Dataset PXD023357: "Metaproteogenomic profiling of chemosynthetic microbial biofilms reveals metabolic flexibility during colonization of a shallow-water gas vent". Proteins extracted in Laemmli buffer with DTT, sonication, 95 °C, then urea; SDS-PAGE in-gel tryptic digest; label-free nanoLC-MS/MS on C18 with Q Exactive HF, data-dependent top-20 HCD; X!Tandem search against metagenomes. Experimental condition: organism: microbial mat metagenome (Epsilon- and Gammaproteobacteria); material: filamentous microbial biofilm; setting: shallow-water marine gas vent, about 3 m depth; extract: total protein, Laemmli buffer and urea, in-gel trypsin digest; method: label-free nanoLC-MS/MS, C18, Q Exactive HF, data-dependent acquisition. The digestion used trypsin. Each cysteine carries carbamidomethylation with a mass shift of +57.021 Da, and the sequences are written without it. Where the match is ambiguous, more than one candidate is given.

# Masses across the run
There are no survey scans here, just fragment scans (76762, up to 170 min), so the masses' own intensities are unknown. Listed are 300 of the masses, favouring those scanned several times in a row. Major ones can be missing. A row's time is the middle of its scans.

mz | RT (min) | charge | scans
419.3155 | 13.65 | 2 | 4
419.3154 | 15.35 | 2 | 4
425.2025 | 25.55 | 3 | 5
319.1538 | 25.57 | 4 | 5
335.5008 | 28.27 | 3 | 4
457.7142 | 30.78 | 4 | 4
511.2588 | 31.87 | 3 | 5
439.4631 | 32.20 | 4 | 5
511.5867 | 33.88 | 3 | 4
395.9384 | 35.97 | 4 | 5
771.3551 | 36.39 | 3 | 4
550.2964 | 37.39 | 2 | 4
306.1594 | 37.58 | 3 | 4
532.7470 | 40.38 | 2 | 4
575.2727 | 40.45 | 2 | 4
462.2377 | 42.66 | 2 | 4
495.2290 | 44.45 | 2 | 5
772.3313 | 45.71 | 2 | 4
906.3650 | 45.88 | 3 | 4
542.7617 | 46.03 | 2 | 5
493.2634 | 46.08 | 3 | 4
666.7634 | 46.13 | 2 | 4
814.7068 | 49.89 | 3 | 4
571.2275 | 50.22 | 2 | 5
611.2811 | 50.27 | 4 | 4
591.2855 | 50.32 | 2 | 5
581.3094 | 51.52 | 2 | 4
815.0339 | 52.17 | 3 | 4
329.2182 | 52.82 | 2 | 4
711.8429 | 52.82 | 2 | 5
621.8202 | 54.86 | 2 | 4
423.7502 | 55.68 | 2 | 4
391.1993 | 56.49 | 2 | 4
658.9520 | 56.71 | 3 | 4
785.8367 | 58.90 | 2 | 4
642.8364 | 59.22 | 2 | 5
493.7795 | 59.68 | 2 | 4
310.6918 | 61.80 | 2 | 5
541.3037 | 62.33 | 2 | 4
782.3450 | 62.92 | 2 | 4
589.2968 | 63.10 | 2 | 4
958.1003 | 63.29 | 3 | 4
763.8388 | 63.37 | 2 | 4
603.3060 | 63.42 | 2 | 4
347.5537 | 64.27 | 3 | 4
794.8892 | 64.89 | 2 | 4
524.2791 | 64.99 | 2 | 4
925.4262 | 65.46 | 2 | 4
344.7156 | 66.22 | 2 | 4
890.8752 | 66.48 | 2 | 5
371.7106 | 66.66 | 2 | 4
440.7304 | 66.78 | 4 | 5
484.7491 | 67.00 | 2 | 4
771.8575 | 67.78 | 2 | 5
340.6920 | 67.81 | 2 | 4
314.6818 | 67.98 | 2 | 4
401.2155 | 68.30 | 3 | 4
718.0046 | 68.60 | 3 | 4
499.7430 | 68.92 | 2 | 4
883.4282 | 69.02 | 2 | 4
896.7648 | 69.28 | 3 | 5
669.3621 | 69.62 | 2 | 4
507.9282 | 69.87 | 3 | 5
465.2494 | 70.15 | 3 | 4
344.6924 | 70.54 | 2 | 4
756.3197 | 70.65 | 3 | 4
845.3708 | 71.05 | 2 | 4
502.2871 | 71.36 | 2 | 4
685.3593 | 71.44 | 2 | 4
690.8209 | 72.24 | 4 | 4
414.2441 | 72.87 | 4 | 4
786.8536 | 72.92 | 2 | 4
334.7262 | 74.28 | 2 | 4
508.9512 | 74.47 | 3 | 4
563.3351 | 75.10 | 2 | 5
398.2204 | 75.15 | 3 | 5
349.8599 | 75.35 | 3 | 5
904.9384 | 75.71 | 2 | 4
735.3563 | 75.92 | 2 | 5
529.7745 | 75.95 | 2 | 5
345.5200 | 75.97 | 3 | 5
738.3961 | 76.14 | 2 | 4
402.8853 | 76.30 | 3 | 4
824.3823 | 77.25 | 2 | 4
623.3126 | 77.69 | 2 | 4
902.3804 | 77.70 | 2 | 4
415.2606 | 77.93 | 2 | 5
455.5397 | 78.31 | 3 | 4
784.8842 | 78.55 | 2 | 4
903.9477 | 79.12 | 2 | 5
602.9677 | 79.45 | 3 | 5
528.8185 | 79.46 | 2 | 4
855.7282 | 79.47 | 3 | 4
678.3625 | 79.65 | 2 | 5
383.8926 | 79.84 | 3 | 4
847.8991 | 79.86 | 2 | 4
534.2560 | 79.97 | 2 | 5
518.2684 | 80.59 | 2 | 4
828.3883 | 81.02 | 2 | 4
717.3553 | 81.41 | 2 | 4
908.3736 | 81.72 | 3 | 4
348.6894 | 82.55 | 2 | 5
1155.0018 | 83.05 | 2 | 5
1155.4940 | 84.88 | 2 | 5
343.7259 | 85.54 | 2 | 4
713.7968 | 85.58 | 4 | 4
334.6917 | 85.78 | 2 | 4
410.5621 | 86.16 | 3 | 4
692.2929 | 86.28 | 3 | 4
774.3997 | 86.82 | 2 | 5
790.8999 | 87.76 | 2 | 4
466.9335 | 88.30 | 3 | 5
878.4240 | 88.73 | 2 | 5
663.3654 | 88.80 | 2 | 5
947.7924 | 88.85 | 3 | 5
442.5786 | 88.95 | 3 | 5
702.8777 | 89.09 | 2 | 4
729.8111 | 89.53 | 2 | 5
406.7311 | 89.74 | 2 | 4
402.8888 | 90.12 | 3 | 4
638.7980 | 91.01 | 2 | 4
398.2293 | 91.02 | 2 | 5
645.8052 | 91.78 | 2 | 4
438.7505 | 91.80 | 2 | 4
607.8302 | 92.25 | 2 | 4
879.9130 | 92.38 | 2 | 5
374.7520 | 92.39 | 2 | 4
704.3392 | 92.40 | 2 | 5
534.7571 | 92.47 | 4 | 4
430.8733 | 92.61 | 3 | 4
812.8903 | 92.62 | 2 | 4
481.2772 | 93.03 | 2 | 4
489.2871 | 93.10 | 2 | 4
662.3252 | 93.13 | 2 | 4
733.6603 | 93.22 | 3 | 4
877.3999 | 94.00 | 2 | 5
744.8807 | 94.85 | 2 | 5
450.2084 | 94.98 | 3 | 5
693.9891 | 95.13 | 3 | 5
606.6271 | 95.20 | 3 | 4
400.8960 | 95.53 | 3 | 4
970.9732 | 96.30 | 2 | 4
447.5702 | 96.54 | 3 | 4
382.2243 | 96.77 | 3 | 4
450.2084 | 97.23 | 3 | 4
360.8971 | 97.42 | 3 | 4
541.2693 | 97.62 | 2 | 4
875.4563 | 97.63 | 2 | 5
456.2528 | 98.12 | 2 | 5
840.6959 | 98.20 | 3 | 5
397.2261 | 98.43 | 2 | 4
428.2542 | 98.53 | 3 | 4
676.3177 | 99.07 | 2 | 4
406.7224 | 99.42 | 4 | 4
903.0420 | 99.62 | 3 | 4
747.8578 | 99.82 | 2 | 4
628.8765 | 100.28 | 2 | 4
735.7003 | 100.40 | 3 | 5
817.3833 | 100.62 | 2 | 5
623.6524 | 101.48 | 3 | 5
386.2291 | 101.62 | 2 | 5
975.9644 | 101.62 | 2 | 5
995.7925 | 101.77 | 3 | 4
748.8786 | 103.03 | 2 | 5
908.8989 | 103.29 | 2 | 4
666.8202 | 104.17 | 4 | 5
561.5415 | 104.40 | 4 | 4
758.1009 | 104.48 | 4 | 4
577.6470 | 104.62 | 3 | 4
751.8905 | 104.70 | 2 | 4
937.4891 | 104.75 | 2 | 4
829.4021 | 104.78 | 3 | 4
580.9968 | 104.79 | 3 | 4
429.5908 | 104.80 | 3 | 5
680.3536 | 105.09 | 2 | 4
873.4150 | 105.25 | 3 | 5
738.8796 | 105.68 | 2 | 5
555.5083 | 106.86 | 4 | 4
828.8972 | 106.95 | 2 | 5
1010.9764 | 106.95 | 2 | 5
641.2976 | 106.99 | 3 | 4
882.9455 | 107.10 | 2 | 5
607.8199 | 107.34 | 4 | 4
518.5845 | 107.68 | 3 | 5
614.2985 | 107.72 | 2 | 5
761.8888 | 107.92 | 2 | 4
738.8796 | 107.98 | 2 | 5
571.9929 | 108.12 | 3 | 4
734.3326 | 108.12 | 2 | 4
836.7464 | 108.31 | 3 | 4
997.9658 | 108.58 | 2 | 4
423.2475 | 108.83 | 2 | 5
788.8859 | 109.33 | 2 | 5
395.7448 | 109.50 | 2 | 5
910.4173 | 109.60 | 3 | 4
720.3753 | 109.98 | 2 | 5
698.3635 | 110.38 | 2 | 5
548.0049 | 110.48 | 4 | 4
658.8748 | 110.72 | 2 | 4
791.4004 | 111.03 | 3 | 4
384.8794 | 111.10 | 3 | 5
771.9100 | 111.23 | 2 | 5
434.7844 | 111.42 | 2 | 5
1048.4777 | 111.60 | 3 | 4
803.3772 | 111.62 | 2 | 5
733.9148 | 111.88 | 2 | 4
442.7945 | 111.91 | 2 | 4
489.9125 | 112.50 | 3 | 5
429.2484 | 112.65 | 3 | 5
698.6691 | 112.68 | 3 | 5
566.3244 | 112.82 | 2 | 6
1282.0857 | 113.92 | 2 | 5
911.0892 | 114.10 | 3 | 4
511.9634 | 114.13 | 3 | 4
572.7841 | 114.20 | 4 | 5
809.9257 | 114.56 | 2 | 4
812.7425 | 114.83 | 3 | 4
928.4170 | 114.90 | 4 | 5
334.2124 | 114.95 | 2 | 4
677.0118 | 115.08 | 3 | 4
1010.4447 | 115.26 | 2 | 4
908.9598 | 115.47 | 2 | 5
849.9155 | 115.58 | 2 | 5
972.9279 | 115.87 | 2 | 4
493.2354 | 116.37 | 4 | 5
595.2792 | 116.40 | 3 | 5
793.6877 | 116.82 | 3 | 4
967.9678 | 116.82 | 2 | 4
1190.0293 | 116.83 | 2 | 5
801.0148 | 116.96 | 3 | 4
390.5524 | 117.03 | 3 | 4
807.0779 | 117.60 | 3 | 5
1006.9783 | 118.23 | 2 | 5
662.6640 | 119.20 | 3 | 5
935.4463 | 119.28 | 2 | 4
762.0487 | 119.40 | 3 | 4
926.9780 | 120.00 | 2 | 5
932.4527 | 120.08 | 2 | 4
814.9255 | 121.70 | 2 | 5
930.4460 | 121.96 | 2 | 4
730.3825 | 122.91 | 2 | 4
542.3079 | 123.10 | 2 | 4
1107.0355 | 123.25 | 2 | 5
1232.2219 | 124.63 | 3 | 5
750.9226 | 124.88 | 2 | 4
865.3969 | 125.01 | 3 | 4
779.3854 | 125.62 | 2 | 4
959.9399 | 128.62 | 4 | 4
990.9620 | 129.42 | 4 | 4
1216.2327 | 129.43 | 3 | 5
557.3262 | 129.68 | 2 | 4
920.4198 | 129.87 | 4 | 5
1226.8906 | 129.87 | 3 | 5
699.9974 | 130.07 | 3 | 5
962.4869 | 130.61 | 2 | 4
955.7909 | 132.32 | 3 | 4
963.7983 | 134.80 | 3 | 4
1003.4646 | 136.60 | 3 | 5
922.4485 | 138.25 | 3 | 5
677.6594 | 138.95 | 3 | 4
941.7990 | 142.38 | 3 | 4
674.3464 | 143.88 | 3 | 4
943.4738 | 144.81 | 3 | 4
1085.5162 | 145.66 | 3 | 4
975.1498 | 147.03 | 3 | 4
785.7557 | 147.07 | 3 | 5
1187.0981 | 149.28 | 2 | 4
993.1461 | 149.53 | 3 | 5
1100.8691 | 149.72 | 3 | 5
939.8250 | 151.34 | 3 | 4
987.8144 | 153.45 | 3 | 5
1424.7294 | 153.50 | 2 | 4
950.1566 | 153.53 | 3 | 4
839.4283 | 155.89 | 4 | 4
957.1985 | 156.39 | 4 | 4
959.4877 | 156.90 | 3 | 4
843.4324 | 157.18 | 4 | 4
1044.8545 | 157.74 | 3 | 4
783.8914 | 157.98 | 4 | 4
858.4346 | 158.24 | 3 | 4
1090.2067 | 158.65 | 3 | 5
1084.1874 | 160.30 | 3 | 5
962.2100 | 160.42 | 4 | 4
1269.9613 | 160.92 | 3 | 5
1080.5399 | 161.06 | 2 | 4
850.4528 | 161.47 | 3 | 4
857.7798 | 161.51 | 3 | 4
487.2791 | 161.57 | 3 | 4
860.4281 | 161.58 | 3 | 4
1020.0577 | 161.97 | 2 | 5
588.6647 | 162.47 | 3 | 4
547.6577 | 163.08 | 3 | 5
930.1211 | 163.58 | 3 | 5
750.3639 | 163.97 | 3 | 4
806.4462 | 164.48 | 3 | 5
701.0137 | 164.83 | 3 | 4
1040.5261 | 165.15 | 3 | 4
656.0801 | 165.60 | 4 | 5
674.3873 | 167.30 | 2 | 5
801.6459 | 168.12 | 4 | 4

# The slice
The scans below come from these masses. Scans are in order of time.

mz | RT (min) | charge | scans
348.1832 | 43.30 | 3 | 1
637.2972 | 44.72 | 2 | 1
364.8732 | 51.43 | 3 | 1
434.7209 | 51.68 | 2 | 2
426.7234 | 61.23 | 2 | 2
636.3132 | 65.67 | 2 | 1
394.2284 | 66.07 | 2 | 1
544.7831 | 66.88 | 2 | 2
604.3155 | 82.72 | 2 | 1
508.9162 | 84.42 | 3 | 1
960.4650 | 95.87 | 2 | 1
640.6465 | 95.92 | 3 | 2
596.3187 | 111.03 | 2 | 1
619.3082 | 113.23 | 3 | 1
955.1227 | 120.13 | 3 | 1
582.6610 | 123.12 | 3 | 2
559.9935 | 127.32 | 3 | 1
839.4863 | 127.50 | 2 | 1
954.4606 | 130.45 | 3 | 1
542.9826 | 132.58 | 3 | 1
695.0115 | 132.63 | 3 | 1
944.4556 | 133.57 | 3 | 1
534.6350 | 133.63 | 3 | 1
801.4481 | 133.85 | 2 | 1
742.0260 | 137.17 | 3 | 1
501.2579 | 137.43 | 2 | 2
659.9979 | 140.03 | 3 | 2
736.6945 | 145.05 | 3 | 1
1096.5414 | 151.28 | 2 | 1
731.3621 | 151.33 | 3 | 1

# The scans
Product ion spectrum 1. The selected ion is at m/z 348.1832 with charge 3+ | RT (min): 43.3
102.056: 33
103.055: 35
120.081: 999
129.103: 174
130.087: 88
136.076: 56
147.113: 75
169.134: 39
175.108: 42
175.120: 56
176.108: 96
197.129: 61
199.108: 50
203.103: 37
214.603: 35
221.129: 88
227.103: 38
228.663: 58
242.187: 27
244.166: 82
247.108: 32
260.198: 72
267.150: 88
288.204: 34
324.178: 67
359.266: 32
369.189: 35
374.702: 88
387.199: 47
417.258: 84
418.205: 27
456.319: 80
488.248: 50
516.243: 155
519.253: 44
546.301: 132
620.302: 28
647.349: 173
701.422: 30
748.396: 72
Peak labels: 147.113 -> y1, 417.258 -> y3, 546.301 -> y4, 647.349 -> y5, 324.178 -> y5^2, 748.396 -> y6, 374.702 -> y6^2, 129.103 -> y1-H2O, 130.087 -> y1-NH3, 267.150 -> a2, 175.108 -> internal TT-CO, 203.103 -> internal TT, 102.056 -> E immonium, 120.081 -> F immonium
Call: FFTTENRK
Confidence: very high, 99%

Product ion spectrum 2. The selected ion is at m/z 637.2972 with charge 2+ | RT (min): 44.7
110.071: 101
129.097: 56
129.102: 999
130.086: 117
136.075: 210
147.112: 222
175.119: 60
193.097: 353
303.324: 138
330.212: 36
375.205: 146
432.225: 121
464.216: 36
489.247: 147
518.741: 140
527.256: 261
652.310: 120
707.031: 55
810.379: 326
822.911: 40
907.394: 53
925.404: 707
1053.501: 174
Peak labels: 147.112 -> y1, 375.205 -> y3, 432.225 -> y4, 489.247 -> y5, 652.310 -> y6, 810.379 -> y8, 925.404 -> y9, 1053.501 -> y10, 527.256 -> y10^2, 464.216 -> b4, 129.102 -> y1-H2O, 130.086 -> y1-NH3, 907.394 -> y9-H2O, 518.741 -> y10-NH3^2, 193.097 -> a2, 136.075 -> Y immonium
Call: GYKDGTYGGPMK
Confidence: very high, 99%

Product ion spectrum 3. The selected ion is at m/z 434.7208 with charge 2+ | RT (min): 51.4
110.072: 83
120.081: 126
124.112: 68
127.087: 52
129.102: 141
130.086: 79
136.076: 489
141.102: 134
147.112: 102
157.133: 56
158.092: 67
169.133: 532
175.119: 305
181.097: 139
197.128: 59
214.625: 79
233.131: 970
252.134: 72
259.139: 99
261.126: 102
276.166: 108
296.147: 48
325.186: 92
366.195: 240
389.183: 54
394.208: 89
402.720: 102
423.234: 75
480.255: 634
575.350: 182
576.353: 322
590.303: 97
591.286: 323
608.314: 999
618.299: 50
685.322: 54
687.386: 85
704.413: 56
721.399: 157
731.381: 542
Peak labels: 175.119 -> y1, 276.166 -> y2, 423.234 -> y3, 480.255 -> y4, 608.314 -> y5, 721.399 -> y6, 261.126 -> b2, 389.183 -> b3, 158.092 -> y1-NH3, 259.139 -> y2-NH3, 590.303 -> y5-H2O, 591.286 -> y5-NH3, 296.147 -> y5-NH3^2, 197.128 -> b2-CH4SO, 325.186 -> b3-CH4SO, 233.131 -> a2, 402.720 -> prec-CH4SO^2, 120.081 -> F immonium
Call: M(ox)IQGFTR
Confidence: very high, 99%

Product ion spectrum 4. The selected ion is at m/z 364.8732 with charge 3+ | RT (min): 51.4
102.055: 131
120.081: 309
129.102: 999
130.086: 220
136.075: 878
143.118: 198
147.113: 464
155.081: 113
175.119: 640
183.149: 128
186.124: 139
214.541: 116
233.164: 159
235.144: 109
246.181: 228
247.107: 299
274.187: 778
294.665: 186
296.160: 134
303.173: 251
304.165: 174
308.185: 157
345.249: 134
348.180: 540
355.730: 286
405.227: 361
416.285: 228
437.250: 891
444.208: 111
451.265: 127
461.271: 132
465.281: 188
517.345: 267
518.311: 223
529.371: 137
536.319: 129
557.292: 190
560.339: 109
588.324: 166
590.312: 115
Peak labels: 175.119 -> y1, 274.187 -> y2, 437.250 -> y3, 536.319 -> y4, 557.292 -> b5, 518.311 -> y4-H2O, 444.208 -> internal KEAD, 102.055 -> E immonium, 136.075 -> Y immonium
Call: IKEADVYVR
Confidence: high, 95%

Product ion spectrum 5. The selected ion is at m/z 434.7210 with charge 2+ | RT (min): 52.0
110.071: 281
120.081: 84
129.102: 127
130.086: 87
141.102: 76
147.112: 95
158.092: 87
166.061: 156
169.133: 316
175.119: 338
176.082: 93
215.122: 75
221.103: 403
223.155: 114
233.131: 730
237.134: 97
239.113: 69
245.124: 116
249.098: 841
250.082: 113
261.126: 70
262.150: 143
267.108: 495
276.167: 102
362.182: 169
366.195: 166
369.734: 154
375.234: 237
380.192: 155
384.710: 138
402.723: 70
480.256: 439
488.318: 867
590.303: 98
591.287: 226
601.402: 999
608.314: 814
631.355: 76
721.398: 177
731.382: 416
The same precursor as scan 3. Shared peaks include scan 3's b2, y1, y2, y4, y5 and y6.
Peak labels: 175.119 -> y1, 276.167 -> y2, 480.256 -> y4, 608.314 -> y5, 721.398 -> y6, 261.126 -> b2, 158.092 -> y1-NH3, 590.303 -> y5-H2O, 591.287 -> y5-NH3, 233.131 -> a2, 402.723 -> prec-CH4SO^2, 120.081 -> F immonium
Call: M(ox)IQGFTR
Confidence: very high, 99%

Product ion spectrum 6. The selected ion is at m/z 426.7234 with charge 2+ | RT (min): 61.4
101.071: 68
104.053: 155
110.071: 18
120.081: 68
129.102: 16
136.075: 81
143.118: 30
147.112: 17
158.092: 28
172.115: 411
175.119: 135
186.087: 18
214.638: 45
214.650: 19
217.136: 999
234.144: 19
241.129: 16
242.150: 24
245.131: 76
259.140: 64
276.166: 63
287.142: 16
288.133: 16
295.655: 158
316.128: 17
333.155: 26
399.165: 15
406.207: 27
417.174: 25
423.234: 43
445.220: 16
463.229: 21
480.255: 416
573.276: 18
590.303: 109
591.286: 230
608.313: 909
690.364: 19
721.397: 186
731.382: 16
Compared with scan 3, this peptide measures about 15.99 Da lighter. Shared peaks include that scan's y1, y2, y3, y4, y5 and y6. Moved by the same mass: that scan's b2 to 245.131.
Peak labels: 175.119 -> y1, 276.166 -> y2, 423.234 -> y3, 480.255 -> y4, 608.313 -> y5, 721.397 -> y6, 245.131 -> b2, 158.092 -> y1-NH3, 259.140 -> y2-NH3, 406.207 -> y3-NH3, 463.229 -> y4-NH3, 590.303 -> y5-H2O, 591.286 -> y5-NH3, 295.655 -> y5-H2O^2, 217.136 -> a2, 186.087 -> internal QG, 242.150 -> internal IQ, 333.155 -> internal QGF, 101.071 -> Q immonium, 104.053 -> M immonium, 120.081 -> F immonium
Call: MIQGFTR
Confidence: very high, 99%

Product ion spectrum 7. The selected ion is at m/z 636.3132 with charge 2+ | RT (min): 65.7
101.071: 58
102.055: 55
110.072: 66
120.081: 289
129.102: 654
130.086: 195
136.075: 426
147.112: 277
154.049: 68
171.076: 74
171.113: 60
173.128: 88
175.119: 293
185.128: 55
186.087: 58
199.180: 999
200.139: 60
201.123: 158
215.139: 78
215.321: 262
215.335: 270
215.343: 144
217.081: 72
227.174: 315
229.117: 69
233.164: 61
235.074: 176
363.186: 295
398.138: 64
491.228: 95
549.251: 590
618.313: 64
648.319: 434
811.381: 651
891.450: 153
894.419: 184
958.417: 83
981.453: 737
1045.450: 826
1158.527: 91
Peak labels: 147.112 -> y1, 363.186 -> y3, 549.251 -> y5, 648.319 -> y6, 811.381 -> y7, 958.417 -> y8, 1045.450 -> y9, 1158.527 -> y10, 227.174 -> b2, 129.102 -> y1-H2O, 130.086 -> y1-NH3, 894.419 -> y8-CH4SO, 981.453 -> y9-CH4SO, 199.180 -> a2, 173.128 -> internal LS-CO, 201.123 -> internal LS, 217.081 -> internal ES, 235.074 -> internal SM(ox), 398.138 -> internal SM(ox)Y, 102.055 -> E immonium, 136.075 -> Y immonium
Call: ILSM(ox)YVGESEK
Confidence: very high, 99%

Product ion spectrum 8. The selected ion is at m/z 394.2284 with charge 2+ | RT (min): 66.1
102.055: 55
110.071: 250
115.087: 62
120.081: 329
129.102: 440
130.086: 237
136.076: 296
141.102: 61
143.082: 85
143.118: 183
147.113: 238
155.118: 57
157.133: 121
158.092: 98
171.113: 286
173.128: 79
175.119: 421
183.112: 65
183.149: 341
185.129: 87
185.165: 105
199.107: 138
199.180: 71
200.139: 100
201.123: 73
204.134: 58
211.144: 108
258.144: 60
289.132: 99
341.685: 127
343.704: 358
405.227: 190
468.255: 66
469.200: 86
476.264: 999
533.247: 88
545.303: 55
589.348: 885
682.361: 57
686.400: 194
Peak labels: 175.119 -> y1, 405.227 -> y3, 476.264 -> y4, 589.348 -> y5, 686.400 -> y6, 343.704 -> y6^2, 199.107 -> b2, 158.092 -> y1-NH3, 289.132 -> y2-NH3, 171.113 -> a2, 157.133 -> internal LA-CO, 183.149 -> internal PL-CO, 185.129 -> internal LA, 211.144 -> internal PL
Call: TPLAVMR
Confidence: very high, 99%

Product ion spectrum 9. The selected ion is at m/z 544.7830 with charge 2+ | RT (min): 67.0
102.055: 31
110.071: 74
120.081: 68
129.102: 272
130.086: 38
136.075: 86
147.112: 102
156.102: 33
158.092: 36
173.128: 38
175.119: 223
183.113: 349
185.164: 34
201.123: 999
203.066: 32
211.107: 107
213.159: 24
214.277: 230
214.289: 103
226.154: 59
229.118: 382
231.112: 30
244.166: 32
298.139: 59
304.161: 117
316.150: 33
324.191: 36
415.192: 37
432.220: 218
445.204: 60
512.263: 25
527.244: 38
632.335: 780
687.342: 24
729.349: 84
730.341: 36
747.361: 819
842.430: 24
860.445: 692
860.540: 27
Peak labels: 175.119 -> y1, 304.161 -> y2, 432.220 -> y3, 632.335 -> y5, 747.361 -> y6, 860.445 -> y7, 229.118 -> b2, 158.092 -> y1-NH3, 415.192 -> y3-NH3, 729.349 -> y6-H2O, 730.341 -> y6-NH3, 842.430 -> y7-H2O, 211.107 -> b2-H2O, 324.191 -> b3-H2O, 102.055 -> a1, 201.123 -> a2, 185.164 -> internal VL-CO, 203.066 -> internal DS, 213.159 -> internal VL, 298.139 -> internal LDS-H2O, 316.150 -> internal LDS
Call: EVLDSLQER
Confidence: high, 95%

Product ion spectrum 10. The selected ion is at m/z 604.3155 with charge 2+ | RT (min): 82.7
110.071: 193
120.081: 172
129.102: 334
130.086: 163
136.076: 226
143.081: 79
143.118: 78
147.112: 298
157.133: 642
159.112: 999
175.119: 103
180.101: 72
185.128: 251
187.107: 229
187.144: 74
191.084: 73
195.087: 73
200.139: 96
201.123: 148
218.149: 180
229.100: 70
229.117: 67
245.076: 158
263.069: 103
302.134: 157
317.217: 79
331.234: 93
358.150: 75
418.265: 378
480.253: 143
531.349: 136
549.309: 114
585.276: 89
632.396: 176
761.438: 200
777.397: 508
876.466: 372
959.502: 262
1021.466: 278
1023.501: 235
Peak labels: 147.112 -> y1, 218.149 -> y2, 331.234 -> y3, 418.265 -> y4, 531.349 -> y5, 632.396 -> y6, 761.438 -> y7, 876.466 -> y8, 1023.501 -> y9, 185.128 -> b2, 129.102 -> y1-H2O, 130.086 -> y1-NH3, 200.139 -> y2-H2O, 201.123 -> y2-NH3, 959.502 -> y9-CH4SO, 157.133 -> a2, 245.076 -> internal DE, 263.069 -> internal M(ox)D
Call: ALM(ox)DETISLAK
Confidence: very high, 99%

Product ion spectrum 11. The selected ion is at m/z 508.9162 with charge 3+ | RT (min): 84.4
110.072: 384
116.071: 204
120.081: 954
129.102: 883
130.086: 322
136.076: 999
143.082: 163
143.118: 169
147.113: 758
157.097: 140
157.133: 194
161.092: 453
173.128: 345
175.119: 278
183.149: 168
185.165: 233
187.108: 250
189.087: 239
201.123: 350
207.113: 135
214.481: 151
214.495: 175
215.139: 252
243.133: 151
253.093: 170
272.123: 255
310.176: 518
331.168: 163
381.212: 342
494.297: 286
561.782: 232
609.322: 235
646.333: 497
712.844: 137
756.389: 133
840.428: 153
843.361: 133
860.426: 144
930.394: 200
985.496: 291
Peak labels: 147.113 -> y1, 310.176 -> y2, 381.212 -> y3, 494.297 -> y4, 609.322 -> y5, 756.389 -> y6, 985.496 -> y9, 561.782 -> y10^2, 189.087 -> b2, 129.102 -> y1-H2O, 130.086 -> y1-NH3, 161.092 -> a2, 187.108 -> internal SV, 253.093 -> internal DH, 110.072 -> H immonium, 120.081 -> F immonium, 136.076 -> Y immonium
Call: TSVDHGTAFDIAYK
Confidence: very high, 99%

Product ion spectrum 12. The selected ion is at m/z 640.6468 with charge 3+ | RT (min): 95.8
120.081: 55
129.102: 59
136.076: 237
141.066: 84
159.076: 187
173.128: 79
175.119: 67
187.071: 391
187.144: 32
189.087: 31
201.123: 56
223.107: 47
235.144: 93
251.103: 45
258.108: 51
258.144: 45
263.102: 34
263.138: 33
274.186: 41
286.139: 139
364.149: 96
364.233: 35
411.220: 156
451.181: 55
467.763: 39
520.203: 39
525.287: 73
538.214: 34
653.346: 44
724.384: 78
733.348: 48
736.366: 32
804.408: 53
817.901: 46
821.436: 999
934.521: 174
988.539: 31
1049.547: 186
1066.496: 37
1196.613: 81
Peak labels: 175.119 -> y1, 274.186 -> y2, 525.287 -> y4, 653.346 -> y5, 724.384 -> y6, 821.436 -> y7, 411.220 -> y7^2, 934.521 -> y8, 467.763 -> y8^2, 1049.547 -> y9, 1196.613 -> y10, 736.366 -> y13^2, 817.901 -> y14^2, 187.071 -> b2, 286.139 -> b3, 804.408 -> y7-NH3, 159.076 -> a2, 258.144 -> a3, 189.087 -> internal ST, 223.107 -> internal YS-CO, 235.144 -> internal VY-CO, 251.103 -> internal YS, 263.102 -> internal FD, 263.138 -> internal VY, 364.149 -> internal TFD, 451.181 -> internal STFD, 120.081 -> F immonium, 136.076 -> Y immonium
Call: GEVYSSTFDLPAQNHVR
Confidence: very high, 99%

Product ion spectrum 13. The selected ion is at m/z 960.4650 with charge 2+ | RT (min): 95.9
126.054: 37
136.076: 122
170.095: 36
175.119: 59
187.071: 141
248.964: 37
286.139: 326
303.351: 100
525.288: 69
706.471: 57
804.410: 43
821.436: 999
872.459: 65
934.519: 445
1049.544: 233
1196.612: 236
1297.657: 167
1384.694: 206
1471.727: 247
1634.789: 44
The same neutral mass as scan 12, in a different charge state and at about the same time. The peaks in common include scan 12's b2, b3, y1, y4, y7, y8, y9 and y10.
Peak labels: 175.119 -> y1, 525.288 -> y4, 821.436 -> y7, 934.519 -> y8, 1049.544 -> y9, 1196.612 -> y10, 1297.657 -> y11, 1384.694 -> y12, 1471.727 -> y13, 1634.789 -> y14, 187.071 -> b2, 286.139 -> b3, 804.410 -> y7-NH3, 136.076 -> Y immonium
Call: GEVYSSTFDLPAQNHVR
Confidence: very high, 99%

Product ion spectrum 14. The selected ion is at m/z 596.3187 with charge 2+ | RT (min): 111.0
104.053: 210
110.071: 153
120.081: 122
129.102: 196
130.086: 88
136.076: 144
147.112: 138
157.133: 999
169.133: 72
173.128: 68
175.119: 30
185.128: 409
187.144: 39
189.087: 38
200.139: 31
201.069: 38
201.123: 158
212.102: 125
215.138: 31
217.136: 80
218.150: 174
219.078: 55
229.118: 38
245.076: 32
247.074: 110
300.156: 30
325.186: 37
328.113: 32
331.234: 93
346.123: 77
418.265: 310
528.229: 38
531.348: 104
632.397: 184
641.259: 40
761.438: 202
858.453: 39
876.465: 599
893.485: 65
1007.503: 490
Compared with scan 10, this peptide measures about 15.99 Da lighter. Recurring here: that scan's y1, y2, y3, y4, y5, y6, y7 and y8. Shifted by that mass: scan 10's y9 to 1007.503.
Peak labels: 147.112 -> y1, 218.150 -> y2, 331.234 -> y3, 418.265 -> y4, 531.348 -> y5, 632.397 -> y6, 761.438 -> y7, 876.465 -> y8, 1007.503 -> y9, 185.128 -> b2, 129.102 -> y1-H2O, 130.086 -> y1-NH3, 200.139 -> y2-H2O, 201.123 -> y2-NH3, 858.453 -> y8-H2O, 157.133 -> a2, 187.144 -> internal TI-CO, 215.138 -> internal TI, 219.078 -> internal MD-CO, 245.076 -> internal DE, 247.074 -> internal MD, 328.113 -> internal DET-H2O, 346.123 -> internal DET, 104.053 -> M immonium
Call: ALMDETISLAK
Confidence: very high, 99%

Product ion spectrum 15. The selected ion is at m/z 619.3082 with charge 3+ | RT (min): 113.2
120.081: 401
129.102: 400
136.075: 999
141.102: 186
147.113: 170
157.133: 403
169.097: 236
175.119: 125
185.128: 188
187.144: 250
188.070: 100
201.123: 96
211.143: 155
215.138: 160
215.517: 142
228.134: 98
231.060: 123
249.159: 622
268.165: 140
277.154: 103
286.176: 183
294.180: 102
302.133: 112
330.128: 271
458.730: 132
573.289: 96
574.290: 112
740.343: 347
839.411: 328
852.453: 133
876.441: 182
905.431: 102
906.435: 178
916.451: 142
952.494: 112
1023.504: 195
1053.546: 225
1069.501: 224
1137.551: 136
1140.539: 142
Peak labels: 147.113 -> y1, 876.441 -> y8, 1023.504 -> y9, 1137.551 -> y10, 277.154 -> b2, 129.102 -> y1-H2O, 249.159 -> a2, 330.128 -> internal DDV, 120.081 -> F immonium, 136.075 -> Y immonium
Call: YIDDVLNFSDNGKVEK
Confidence: high, 90%

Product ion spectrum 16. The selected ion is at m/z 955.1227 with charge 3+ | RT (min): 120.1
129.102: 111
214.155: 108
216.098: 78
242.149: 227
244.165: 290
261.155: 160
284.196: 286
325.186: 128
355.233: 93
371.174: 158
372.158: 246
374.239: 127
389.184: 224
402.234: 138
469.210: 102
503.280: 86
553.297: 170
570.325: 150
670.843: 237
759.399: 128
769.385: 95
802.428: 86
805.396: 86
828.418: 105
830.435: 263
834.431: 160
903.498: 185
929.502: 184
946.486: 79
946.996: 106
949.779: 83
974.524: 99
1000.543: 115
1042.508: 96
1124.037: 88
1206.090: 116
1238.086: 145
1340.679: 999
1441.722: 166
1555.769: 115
Peak labels: 244.165 -> y2, 402.234 -> y4, 903.498 -> y8, 974.524 -> y9, 834.431 -> y15^2, 1042.508 -> y19^2, 1124.037 -> y20^2, 1238.086 -> y22^2, 242.149 -> b2, 389.184 -> b3, 129.102 -> y1-H2O, 802.428 -> y15-CH4SO^2, 1206.090 -> y22-CH4SO^2, 325.186 -> b3-CH4SO, 371.174 -> b3-H2O, 372.158 -> b3-NH3, 469.210 -> b4-NH3, 214.155 -> a2
Call: QLM(ox)PMYGETEPQLM(ox)AHAPQYISAPK
Confidence: high, 90%

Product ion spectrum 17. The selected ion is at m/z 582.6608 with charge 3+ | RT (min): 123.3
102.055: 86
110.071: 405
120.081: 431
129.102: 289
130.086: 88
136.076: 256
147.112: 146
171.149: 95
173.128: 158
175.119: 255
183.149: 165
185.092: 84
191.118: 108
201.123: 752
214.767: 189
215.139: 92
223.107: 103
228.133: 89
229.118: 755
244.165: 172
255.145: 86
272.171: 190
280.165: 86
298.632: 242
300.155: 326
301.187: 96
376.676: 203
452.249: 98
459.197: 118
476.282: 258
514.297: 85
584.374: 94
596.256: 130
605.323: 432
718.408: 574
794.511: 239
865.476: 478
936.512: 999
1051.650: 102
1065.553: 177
Peak labels: 147.112 -> y1, 244.165 -> y2, 301.187 -> y3, 584.374 -> y6, 794.511 -> y8, 1051.650 -> y11, 459.197 -> b4, 596.256 -> b5, 298.632 -> b5^2, 376.676 -> b7^2, 129.102 -> y1-H2O, 130.086 -> y1-NH3, 110.071 -> H immonium, 120.081 -> F immonium
Call: HSSFHVGVTPIGLIGPK
Confidence: very high, 99%

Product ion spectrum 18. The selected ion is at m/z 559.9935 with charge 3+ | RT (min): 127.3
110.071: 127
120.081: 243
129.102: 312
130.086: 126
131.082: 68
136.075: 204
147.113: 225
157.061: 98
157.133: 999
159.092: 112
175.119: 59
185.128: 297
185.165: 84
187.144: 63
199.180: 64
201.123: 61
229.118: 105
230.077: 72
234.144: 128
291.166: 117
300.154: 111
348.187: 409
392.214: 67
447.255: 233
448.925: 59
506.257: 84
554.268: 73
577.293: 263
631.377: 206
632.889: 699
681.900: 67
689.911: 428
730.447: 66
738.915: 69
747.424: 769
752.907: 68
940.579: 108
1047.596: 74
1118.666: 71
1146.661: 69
Peak labels: 147.113 -> y1, 234.144 -> y2, 291.166 -> y3, 348.187 -> y4, 447.255 -> y5, 631.377 -> y7, 730.447 -> y8, 940.579 -> y10, 632.889 -> y13^2, 689.911 -> y14^2, 747.424 -> y15^2, 185.128 -> b2, 300.154 -> b3, 1047.596 -> b10, 129.102 -> y1-H2O, 130.086 -> y1-NH3, 738.915 -> y15-NH3^2, 157.133 -> a2, 201.123 -> internal LD-CO, 229.118 -> internal LD, 230.077 -> internal DN
Call: ALDNPARPLVALVGGSK
Confidence: very high, 99%

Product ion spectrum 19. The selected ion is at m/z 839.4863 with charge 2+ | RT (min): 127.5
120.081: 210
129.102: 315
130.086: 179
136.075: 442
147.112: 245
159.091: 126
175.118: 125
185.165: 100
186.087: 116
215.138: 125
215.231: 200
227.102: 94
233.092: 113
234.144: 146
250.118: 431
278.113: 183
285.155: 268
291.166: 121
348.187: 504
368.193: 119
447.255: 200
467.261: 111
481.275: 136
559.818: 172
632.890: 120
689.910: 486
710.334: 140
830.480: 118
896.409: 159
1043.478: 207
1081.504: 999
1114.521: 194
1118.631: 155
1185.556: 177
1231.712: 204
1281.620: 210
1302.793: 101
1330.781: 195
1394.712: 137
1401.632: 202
Same neutral mass as scan 18, in a different charge state and at about the same time. Recurring here: scan 18's y1, y2, y3, y4, y5, y13^2 and y14^2.
Peak labels: 147.112 -> y1, 234.144 -> y2, 291.166 -> y3, 348.187 -> y4, 447.255 -> y5, 632.890 -> y13^2, 689.910 -> y14^2, 1118.631 -> b11, 559.818 -> b11^2, 1231.712 -> b12, 1330.781 -> b13, 129.102 -> y1-H2O, 130.086 -> y1-NH3, 1302.793 -> a13, 830.480 -> prec-H2O^2
Call: ALDNPARPLVALVGGSK
Confidence: very high, 99%
Likely also present: NYSEAAFWYEEAAK/2 at m/z 839.87, with 278.113 -> b2, 710.334 -> y6, 896.409 -> y7, 1043.478 -> y8, 1114.521 -> y9, 1185.556 -> y10, 1401.632 -> y12

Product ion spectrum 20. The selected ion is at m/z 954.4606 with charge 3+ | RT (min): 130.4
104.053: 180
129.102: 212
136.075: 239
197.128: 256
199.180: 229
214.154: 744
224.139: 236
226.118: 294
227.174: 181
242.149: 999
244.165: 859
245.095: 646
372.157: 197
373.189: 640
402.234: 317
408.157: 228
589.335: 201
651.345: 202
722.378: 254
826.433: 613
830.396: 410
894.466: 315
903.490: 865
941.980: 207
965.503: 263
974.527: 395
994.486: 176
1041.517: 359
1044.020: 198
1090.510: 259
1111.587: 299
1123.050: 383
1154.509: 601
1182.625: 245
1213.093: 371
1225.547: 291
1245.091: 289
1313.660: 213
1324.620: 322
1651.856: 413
Peak labels: 244.165 -> y2, 402.234 -> y4, 903.490 -> y8, 974.527 -> y9, 1111.587 -> y10, 1182.625 -> y11, 1313.660 -> y12, 1651.856 -> y15, 826.433 -> y15^2, 1041.517 -> y19^2, 1123.050 -> y20^2, 1245.091 -> y22^2, 830.396 -> y22^3, 242.149 -> b2, 373.189 -> b3, 129.102 -> y1-H2O, 1213.093 -> y22-CH4SO^2, 224.139 -> b2-H2O, 214.154 -> a2, 226.118 -> internal PQ, 245.095 -> internal PM(ox), 408.157 -> internal PM(ox)Y, 104.053 -> M immonium, 136.075 -> Y immonium
Call: QLMPM(ox)YGE(me)TEPQLMAHAPQYISAPK
Confidence: low, 40%
Alternatives: QLMPM(ox)YGETE(me)PQLMAHAPQYISAPK (low, 40%)

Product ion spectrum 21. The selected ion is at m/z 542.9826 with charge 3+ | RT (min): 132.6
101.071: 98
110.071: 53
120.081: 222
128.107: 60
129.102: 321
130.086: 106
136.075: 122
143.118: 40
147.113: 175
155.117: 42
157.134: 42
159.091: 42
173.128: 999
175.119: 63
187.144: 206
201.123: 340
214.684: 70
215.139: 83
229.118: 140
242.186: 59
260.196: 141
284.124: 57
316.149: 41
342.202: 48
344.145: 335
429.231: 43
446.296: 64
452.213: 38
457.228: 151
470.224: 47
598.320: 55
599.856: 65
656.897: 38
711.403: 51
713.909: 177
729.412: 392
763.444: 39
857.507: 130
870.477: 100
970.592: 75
Peak labels: 147.113 -> y1, 260.196 -> y2, 446.296 -> y4, 729.412 -> y7, 857.507 -> y8, 970.592 -> y9, 599.856 -> y11^2, 713.909 -> y13^2, 763.444 -> y14^2, 201.123 -> b2, 316.149 -> b3, 429.231 -> b4, 129.102 -> y1-H2O, 130.086 -> y1-NH3, 242.186 -> y2-H2O, 215.139 -> y4-NH3^2, 711.403 -> y7-H2O, 173.128 -> a2, 229.118 -> internal DI, 284.124 -> internal PAD, 342.202 -> internal IDL, 344.145 -> internal DID, 457.228 -> internal DIDL, 470.224 -> internal PADSV
Call: TVDIDLLKPADSVLK
Confidence: very high, 99%

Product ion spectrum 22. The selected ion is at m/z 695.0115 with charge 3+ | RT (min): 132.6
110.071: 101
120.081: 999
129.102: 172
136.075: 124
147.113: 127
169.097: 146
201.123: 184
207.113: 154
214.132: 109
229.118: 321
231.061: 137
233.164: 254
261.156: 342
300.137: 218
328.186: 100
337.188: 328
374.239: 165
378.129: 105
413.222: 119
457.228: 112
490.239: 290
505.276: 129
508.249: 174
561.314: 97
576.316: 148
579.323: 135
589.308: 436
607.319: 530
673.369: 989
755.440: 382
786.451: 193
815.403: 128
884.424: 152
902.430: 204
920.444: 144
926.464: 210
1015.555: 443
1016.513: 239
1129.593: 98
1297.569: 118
Peak labels: 147.113 -> y1, 261.156 -> y2, 374.239 -> y3, 505.276 -> y4, 576.316 -> y5, 673.369 -> y6, 337.188 -> y6^2, 786.451 -> y7, 508.249 -> b5, 607.319 -> b6, 1297.569 -> b12, 129.102 -> y1-H2O, 490.239 -> b5-H2O, 589.308 -> b6-H2O, 579.323 -> a6, 169.097 -> internal PA, 201.123 -> internal DL-CO, 229.118 -> internal DL, 300.137 -> internal PAM, 413.222 -> internal LPAM, 110.071 -> H immonium, 120.081 -> F immonium
Call: EAGIHVP(ox)NSFNDLPAMINK
Confidence: moderate, 70%

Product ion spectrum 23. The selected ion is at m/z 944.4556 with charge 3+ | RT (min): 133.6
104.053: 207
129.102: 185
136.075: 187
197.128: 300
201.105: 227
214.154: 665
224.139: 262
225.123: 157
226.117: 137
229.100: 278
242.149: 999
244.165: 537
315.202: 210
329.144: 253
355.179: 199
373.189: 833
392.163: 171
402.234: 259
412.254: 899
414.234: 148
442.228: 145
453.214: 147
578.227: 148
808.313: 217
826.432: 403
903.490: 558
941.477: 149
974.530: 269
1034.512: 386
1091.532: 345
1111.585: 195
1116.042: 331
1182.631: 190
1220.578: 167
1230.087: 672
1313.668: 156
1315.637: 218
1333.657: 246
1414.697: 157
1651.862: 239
Compared with scan 16, the neutral mass is about 32.00 Da lighter. Shared peaks include scan 16's b2, y2, y4, y8 and y9.
Peak labels: 244.165 -> y2, 315.202 -> y3, 402.234 -> y4, 903.490 -> y8, 974.530 -> y9, 1111.585 -> y10, 1182.631 -> y11, 1313.668 -> y12, 1651.862 -> y15, 826.432 -> y15^2, 941.477 -> y17^2, 1034.512 -> y19^2, 1116.042 -> y20^2, 1230.087 -> y22^2, 242.149 -> b2, 373.189 -> b3, 129.102 -> y1-H2O, 224.139 -> b2-H2O, 225.123 -> b2-NH3, 355.179 -> b3-H2O, 453.214 -> b4-NH3, 214.154 -> a2, 201.105 -> internal MP-CO, 226.117 -> internal PQ, 229.100 -> internal MP, 392.163 -> internal PMY, 578.227 -> internal PMYGE, 104.053 -> M immonium, 136.075 -> Y immonium
Call: QLMPMYGETEPQLMAHAPQYISAPK
Confidence: very high, 99%

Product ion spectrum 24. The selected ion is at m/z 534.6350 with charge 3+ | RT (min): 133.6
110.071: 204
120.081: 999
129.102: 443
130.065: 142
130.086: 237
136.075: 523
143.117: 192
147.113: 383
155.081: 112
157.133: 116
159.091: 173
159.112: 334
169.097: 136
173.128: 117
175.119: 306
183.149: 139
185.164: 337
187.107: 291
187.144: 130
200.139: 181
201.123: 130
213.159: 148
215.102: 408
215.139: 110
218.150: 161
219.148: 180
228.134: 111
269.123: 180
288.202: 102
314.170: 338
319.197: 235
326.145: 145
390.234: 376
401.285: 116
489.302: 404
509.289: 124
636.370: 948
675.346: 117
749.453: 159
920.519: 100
Peak labels: 147.113 -> y1, 218.150 -> y2, 319.197 -> y3, 390.234 -> y4, 489.302 -> y5, 636.370 -> y6, 749.453 -> y7, 920.519 -> y9, 509.289 -> y10^2, 215.102 -> b2, 314.170 -> b3, 129.102 -> y1-H2O, 130.086 -> y1-NH3, 200.139 -> y2-H2O, 201.123 -> y2-NH3, 187.107 -> a2, 155.081 -> internal GP, 185.164 -> internal VI-CO, 187.144 -> internal IT-CO, 213.159 -> internal VI, 215.139 -> internal IT, 228.134 -> internal NI, 269.123 -> internal PGN, 326.145 -> internal GPGN, 120.081 -> F immonium
Call: VDVITGPGNIFVATAK
Confidence: very high, 99%

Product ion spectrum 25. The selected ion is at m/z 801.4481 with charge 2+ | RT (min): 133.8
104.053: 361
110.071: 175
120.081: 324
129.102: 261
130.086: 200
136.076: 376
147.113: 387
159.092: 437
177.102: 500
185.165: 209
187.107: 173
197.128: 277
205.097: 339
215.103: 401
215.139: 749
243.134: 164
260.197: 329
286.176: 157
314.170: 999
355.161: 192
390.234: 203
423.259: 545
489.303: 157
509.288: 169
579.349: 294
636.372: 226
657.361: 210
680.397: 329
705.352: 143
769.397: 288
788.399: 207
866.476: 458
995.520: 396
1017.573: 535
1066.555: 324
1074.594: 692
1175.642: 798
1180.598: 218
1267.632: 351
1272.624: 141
Same neutral mass as scan 24, at another charge and at about the same time. The peaks in common include scan 24's b2, b3, y1, y4, y5, y6 and y10^2.
Peak labels: 147.113 -> y1, 390.234 -> y4, 489.303 -> y5, 636.372 -> y6, 1017.573 -> y10, 509.288 -> y10^2, 1074.594 -> y11, 1175.642 -> y12, 215.103 -> b2, 314.170 -> b3, 129.102 -> y1-H2O, 130.086 -> y1-NH3, 187.107 -> a2, 286.176 -> a3, 120.081 -> F immonium
Call: VDVITGPGNIFVATAK
Confidence: very high, 99%

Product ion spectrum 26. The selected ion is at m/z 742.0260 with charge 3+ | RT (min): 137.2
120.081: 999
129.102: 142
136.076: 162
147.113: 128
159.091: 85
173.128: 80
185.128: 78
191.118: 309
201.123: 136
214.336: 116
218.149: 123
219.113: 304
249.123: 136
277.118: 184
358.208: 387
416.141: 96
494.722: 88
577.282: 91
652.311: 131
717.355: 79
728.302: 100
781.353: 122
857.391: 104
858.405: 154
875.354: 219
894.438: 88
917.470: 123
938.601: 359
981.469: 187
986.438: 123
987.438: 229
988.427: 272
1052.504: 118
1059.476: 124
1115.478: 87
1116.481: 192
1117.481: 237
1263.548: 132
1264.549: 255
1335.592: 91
Peak labels: 147.113 -> y1, 358.208 -> y3, 652.311 -> y5, 781.353 -> y6, 894.438 -> y7, 981.469 -> y8, 1052.504 -> y9, 875.354 -> b8, 1059.476 -> b10, 129.102 -> y1-H2O, 717.355 -> y6-CH4SO, 917.470 -> y8-CH4SO, 728.302 -> b7-H2O, 201.123 -> a2, 185.128 -> internal LA, 249.123 -> internal EF-CO, 277.118 -> internal EF, 120.081 -> F immonium
Call: EVQGM(ox)NAELALASLEFM(ox)PNK
Confidence: very high, 99%

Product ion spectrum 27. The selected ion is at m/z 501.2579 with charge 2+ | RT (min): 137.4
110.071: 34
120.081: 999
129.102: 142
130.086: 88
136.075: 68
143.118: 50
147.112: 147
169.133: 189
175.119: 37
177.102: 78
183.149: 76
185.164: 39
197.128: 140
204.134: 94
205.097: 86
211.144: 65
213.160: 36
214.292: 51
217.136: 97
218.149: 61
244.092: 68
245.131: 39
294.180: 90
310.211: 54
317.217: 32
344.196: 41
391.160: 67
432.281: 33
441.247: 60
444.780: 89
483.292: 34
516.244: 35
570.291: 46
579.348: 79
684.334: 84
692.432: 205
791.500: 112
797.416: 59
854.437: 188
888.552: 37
Peak labels: 147.112 -> y1, 294.180 -> y2, 441.247 -> y3, 570.291 -> y4, 684.334 -> y5, 797.416 -> y6, 854.437 -> y7, 205.097 -> b2, 129.102 -> y1-H2O, 130.086 -> y1-NH3, 177.102 -> a2, 244.092 -> internal NE, 391.160 -> internal NEF, 120.081 -> F immonium
Call: FGLNEFFK
Confidence: very high, 99%

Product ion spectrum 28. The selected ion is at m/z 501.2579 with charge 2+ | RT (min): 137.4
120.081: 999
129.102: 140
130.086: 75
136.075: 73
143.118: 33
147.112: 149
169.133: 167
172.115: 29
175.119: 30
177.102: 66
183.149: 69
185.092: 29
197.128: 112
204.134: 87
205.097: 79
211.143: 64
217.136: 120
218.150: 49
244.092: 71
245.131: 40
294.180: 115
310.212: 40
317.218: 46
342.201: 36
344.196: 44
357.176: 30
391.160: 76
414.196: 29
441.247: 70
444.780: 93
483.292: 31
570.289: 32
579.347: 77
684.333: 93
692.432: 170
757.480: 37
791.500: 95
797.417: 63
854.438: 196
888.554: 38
The same precursor as scan 27 and at about the same time. Recurring here: scan 27's b2, y1, y2, y3, y4, y5, y6 and y7.
Peak labels: 147.112 -> y1, 294.180 -> y2, 441.247 -> y3, 570.289 -> y4, 684.333 -> y5, 797.417 -> y6, 854.438 -> y7, 205.097 -> b2, 129.102 -> y1-H2O, 130.086 -> y1-NH3, 177.102 -> a2, 244.092 -> internal NE, 357.176 -> internal LNE, 391.160 -> internal NEF, 414.196 -> internal GLNE, 120.081 -> F immonium
Call: FGLNEFFK
Confidence: very high, 99%

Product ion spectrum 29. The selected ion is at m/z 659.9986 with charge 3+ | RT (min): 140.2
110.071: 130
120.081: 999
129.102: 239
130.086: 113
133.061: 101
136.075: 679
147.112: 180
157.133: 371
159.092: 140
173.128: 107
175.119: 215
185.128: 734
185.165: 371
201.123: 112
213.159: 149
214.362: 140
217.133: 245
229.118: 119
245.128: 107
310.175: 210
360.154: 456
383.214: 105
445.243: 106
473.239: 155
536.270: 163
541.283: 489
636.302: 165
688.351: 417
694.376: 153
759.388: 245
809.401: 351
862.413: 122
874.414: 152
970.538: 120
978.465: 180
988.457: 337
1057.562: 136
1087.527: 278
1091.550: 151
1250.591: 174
Peak labels: 175.119 -> y1, 383.214 -> y3, 541.283 -> y5, 688.351 -> y6, 759.388 -> y7, 874.414 -> y8, 988.457 -> y9, 1087.527 -> y10, 1250.591 -> y11, 185.128 -> b2, 157.133 -> a2, 201.123 -> internal DL-CO, 217.133 -> internal PF-CO, 229.118 -> internal DL, 245.128 -> internal PF, 360.154 -> internal PFD, 473.239 -> internal PFDL, 636.302 -> internal PFDLY, 110.071 -> H immonium, 120.081 -> F immonium, 136.075 -> Y immonium
Call: LAAPFDLYVNDAFGTAHR
Confidence: very high, 98%

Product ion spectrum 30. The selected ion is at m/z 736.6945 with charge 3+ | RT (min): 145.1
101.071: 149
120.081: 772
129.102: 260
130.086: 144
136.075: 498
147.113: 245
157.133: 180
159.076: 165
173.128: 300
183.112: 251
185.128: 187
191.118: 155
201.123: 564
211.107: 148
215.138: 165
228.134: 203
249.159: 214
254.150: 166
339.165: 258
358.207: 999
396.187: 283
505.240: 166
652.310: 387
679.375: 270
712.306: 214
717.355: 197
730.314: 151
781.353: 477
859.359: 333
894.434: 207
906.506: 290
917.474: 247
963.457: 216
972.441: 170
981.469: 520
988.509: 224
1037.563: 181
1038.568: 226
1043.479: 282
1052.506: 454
Compared with scan 26, the neutral mass is about 15.99 Da lighter. The peaks in common include that scan's y1, y3, y5, y6, y7, y8 and y9. Moved by the same mass: scan 26's b8 to 859.359, b10 to 1043.479.
Peak labels: 147.113 -> y1, 358.207 -> y3, 505.240 -> y4, 652.310 -> y5, 781.353 -> y6, 894.434 -> y7, 981.469 -> y8, 1052.506 -> y9, 730.314 -> b7, 859.359 -> b8, 972.441 -> b9, 1043.479 -> b10, 129.102 -> y1-H2O, 130.086 -> y1-NH3, 717.355 -> y6-CH4SO, 917.474 -> y8-CH4SO, 963.457 -> y8-H2O, 988.509 -> y9-CH4SO, 211.107 -> b2-H2O, 339.165 -> b3-H2O, 396.187 -> b4-H2O, 712.306 -> b7-H2O, 201.123 -> a2, 157.133 -> internal LA-CO, 159.076 -> internal AS, 185.128 -> internal LA, 228.134 -> internal VQ, 101.071 -> Q immonium, 120.081 -> F immonium
Call: EVQGMNAELALASLEFM(ox)PNK
Confidence: very high, 99%

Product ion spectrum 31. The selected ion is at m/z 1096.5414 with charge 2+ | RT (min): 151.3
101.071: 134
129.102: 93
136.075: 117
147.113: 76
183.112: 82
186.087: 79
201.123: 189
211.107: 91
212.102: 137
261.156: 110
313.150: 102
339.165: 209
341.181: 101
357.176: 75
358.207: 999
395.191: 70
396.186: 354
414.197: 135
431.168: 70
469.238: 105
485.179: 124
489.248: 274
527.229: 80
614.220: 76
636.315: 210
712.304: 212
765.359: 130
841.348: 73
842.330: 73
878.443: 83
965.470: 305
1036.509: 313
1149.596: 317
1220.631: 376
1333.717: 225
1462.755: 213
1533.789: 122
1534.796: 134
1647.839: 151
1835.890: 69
Relative to scan 30, this peptide measures about 15.99 Da lighter. Shared peaks include that scan's y1 and y3. Moved by the same mass: scan 30's y4 to 489.248, y5 to 636.315, y6 to 765.359, y7 to 878.443, y8 to 965.470.
Peak labels: 147.113 -> y1, 261.156 -> y2, 358.207 -> y3, 489.248 -> y4, 636.315 -> y5, 765.359 -> y6, 878.443 -> y7, 965.470 -> y8, 1036.509 -> y9, 1149.596 -> y10, 1220.631 -> y11, 1333.717 -> y12, 1462.755 -> y13, 1533.789 -> y14, 1647.839 -> y15, 1835.890 -> y17, 357.176 -> b3, 414.197 -> b4, 129.102 -> y1-H2O, 341.181 -> y3-NH3, 211.107 -> b2-H2O, 339.165 -> b3-H2O, 396.186 -> b4-H2O, 527.229 -> b5-H2O, 712.304 -> b7-H2O, 841.348 -> b8-H2O, 842.330 -> b8-NH3, 201.123 -> a2, 186.087 -> internal QG, 212.102 -> internal PN, 431.168 -> internal QGMN, 101.071 -> Q immonium, 1534.796 -> y14+i
Call: EVQGMNAELALASLEFMPNK
Confidence: very high, 99%

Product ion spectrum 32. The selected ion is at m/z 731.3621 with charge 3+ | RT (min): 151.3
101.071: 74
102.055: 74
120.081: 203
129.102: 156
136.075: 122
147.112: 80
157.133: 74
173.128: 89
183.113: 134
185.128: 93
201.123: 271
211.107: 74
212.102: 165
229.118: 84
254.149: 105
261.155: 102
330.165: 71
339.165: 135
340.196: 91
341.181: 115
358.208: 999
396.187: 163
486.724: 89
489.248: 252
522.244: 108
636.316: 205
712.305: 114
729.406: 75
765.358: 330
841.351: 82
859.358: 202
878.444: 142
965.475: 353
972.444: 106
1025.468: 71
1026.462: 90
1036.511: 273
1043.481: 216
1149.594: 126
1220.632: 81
The same neutral mass as scan 31, in a different charge state and at about the same time. Shared peaks include scan 31's y4, y5, y6, y7, y8, y9, y10 and y11.
Peak labels: 147.112 -> y1, 261.155 -> y2, 358.208 -> y3, 489.248 -> y4, 636.316 -> y5, 765.358 -> y6, 878.444 -> y7, 965.475 -> y8, 1036.511 -> y9, 1149.594 -> y10, 1220.632 -> y11, 229.118 -> b2, 859.358 -> b8, 972.444 -> b9, 1043.481 -> b10, 129.102 -> y1-H2O, 340.196 -> y3-H2O, 341.181 -> y3-NH3, 211.107 -> b2-H2O, 339.165 -> b3-H2O, 396.187 -> b4-H2O, 712.305 -> b7-H2O, 841.351 -> b8-H2O, 1025.468 -> b10-H2O, 1026.462 -> b10-NH3, 102.055 -> a1, 201.123 -> a2, 157.133 -> internal LA-CO, 185.128 -> internal LA, 212.102 -> internal PN, 330.165 -> internal SLE, 101.071 -> Q immonium, 120.081 -> F immonium
Call: EVQGMNAELALASLEFMPNK
Confidence: very high, 99%

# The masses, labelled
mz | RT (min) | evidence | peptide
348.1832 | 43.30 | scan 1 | FFTTENRK
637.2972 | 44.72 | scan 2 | GYKDGTYGGPMK
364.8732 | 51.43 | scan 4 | IKEADVYVR
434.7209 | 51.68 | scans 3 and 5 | M(ox)IQGFTR
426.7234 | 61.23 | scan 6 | MIQGFTR
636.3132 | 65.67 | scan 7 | ILSM(ox)YVGESEK
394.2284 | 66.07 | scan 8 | TPLAVMR
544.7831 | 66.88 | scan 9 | EVLDSLQER
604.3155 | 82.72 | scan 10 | ALM(ox)DETISLAK
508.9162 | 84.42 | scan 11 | TSVDHGTAFDIAYK
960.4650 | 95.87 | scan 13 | GEVYSSTFDLPAQNHVR
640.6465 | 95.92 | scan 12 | GEVYSSTFDLPAQNHVR
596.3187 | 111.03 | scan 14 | ALMDETISLAK
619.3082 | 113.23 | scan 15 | YIDDVLNFSDNGKVEK
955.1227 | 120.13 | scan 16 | QLM(ox)PMYGETEPQLM(ox)AHAPQYISAPK
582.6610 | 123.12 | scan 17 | HSSFHVGVTPIGLIGPK
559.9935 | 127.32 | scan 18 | ALDNPARPLVALVGGSK
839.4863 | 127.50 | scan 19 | ALDNPARPLVALVGGSK
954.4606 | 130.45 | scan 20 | QLMPM(ox)YGE(me)TEPQLMAHAPQYISAPK (site uncertain)
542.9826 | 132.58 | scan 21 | TVDIDLLKPADSVLK
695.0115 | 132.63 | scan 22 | EAGIHVP(ox)NSFNDLPAMINK (uncertain)
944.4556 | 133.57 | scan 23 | QLMPMYGETEPQLMAHAPQYISAPK
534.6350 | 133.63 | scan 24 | VDVITGPGNIFVATAK
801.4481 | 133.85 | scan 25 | VDVITGPGNIFVATAK
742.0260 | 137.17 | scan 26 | EVQGM(ox)NAELALASLEFM(ox)PNK
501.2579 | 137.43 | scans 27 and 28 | FGLNEFFK
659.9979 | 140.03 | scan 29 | LAAPFDLYVNDAFGTAHR
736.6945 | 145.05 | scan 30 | EVQGMNAELALASLEFM(ox)PNK
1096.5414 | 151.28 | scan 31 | EVQGMNAELALASLEFMPNK
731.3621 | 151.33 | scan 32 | EVQGMNAELALASLEFMPNK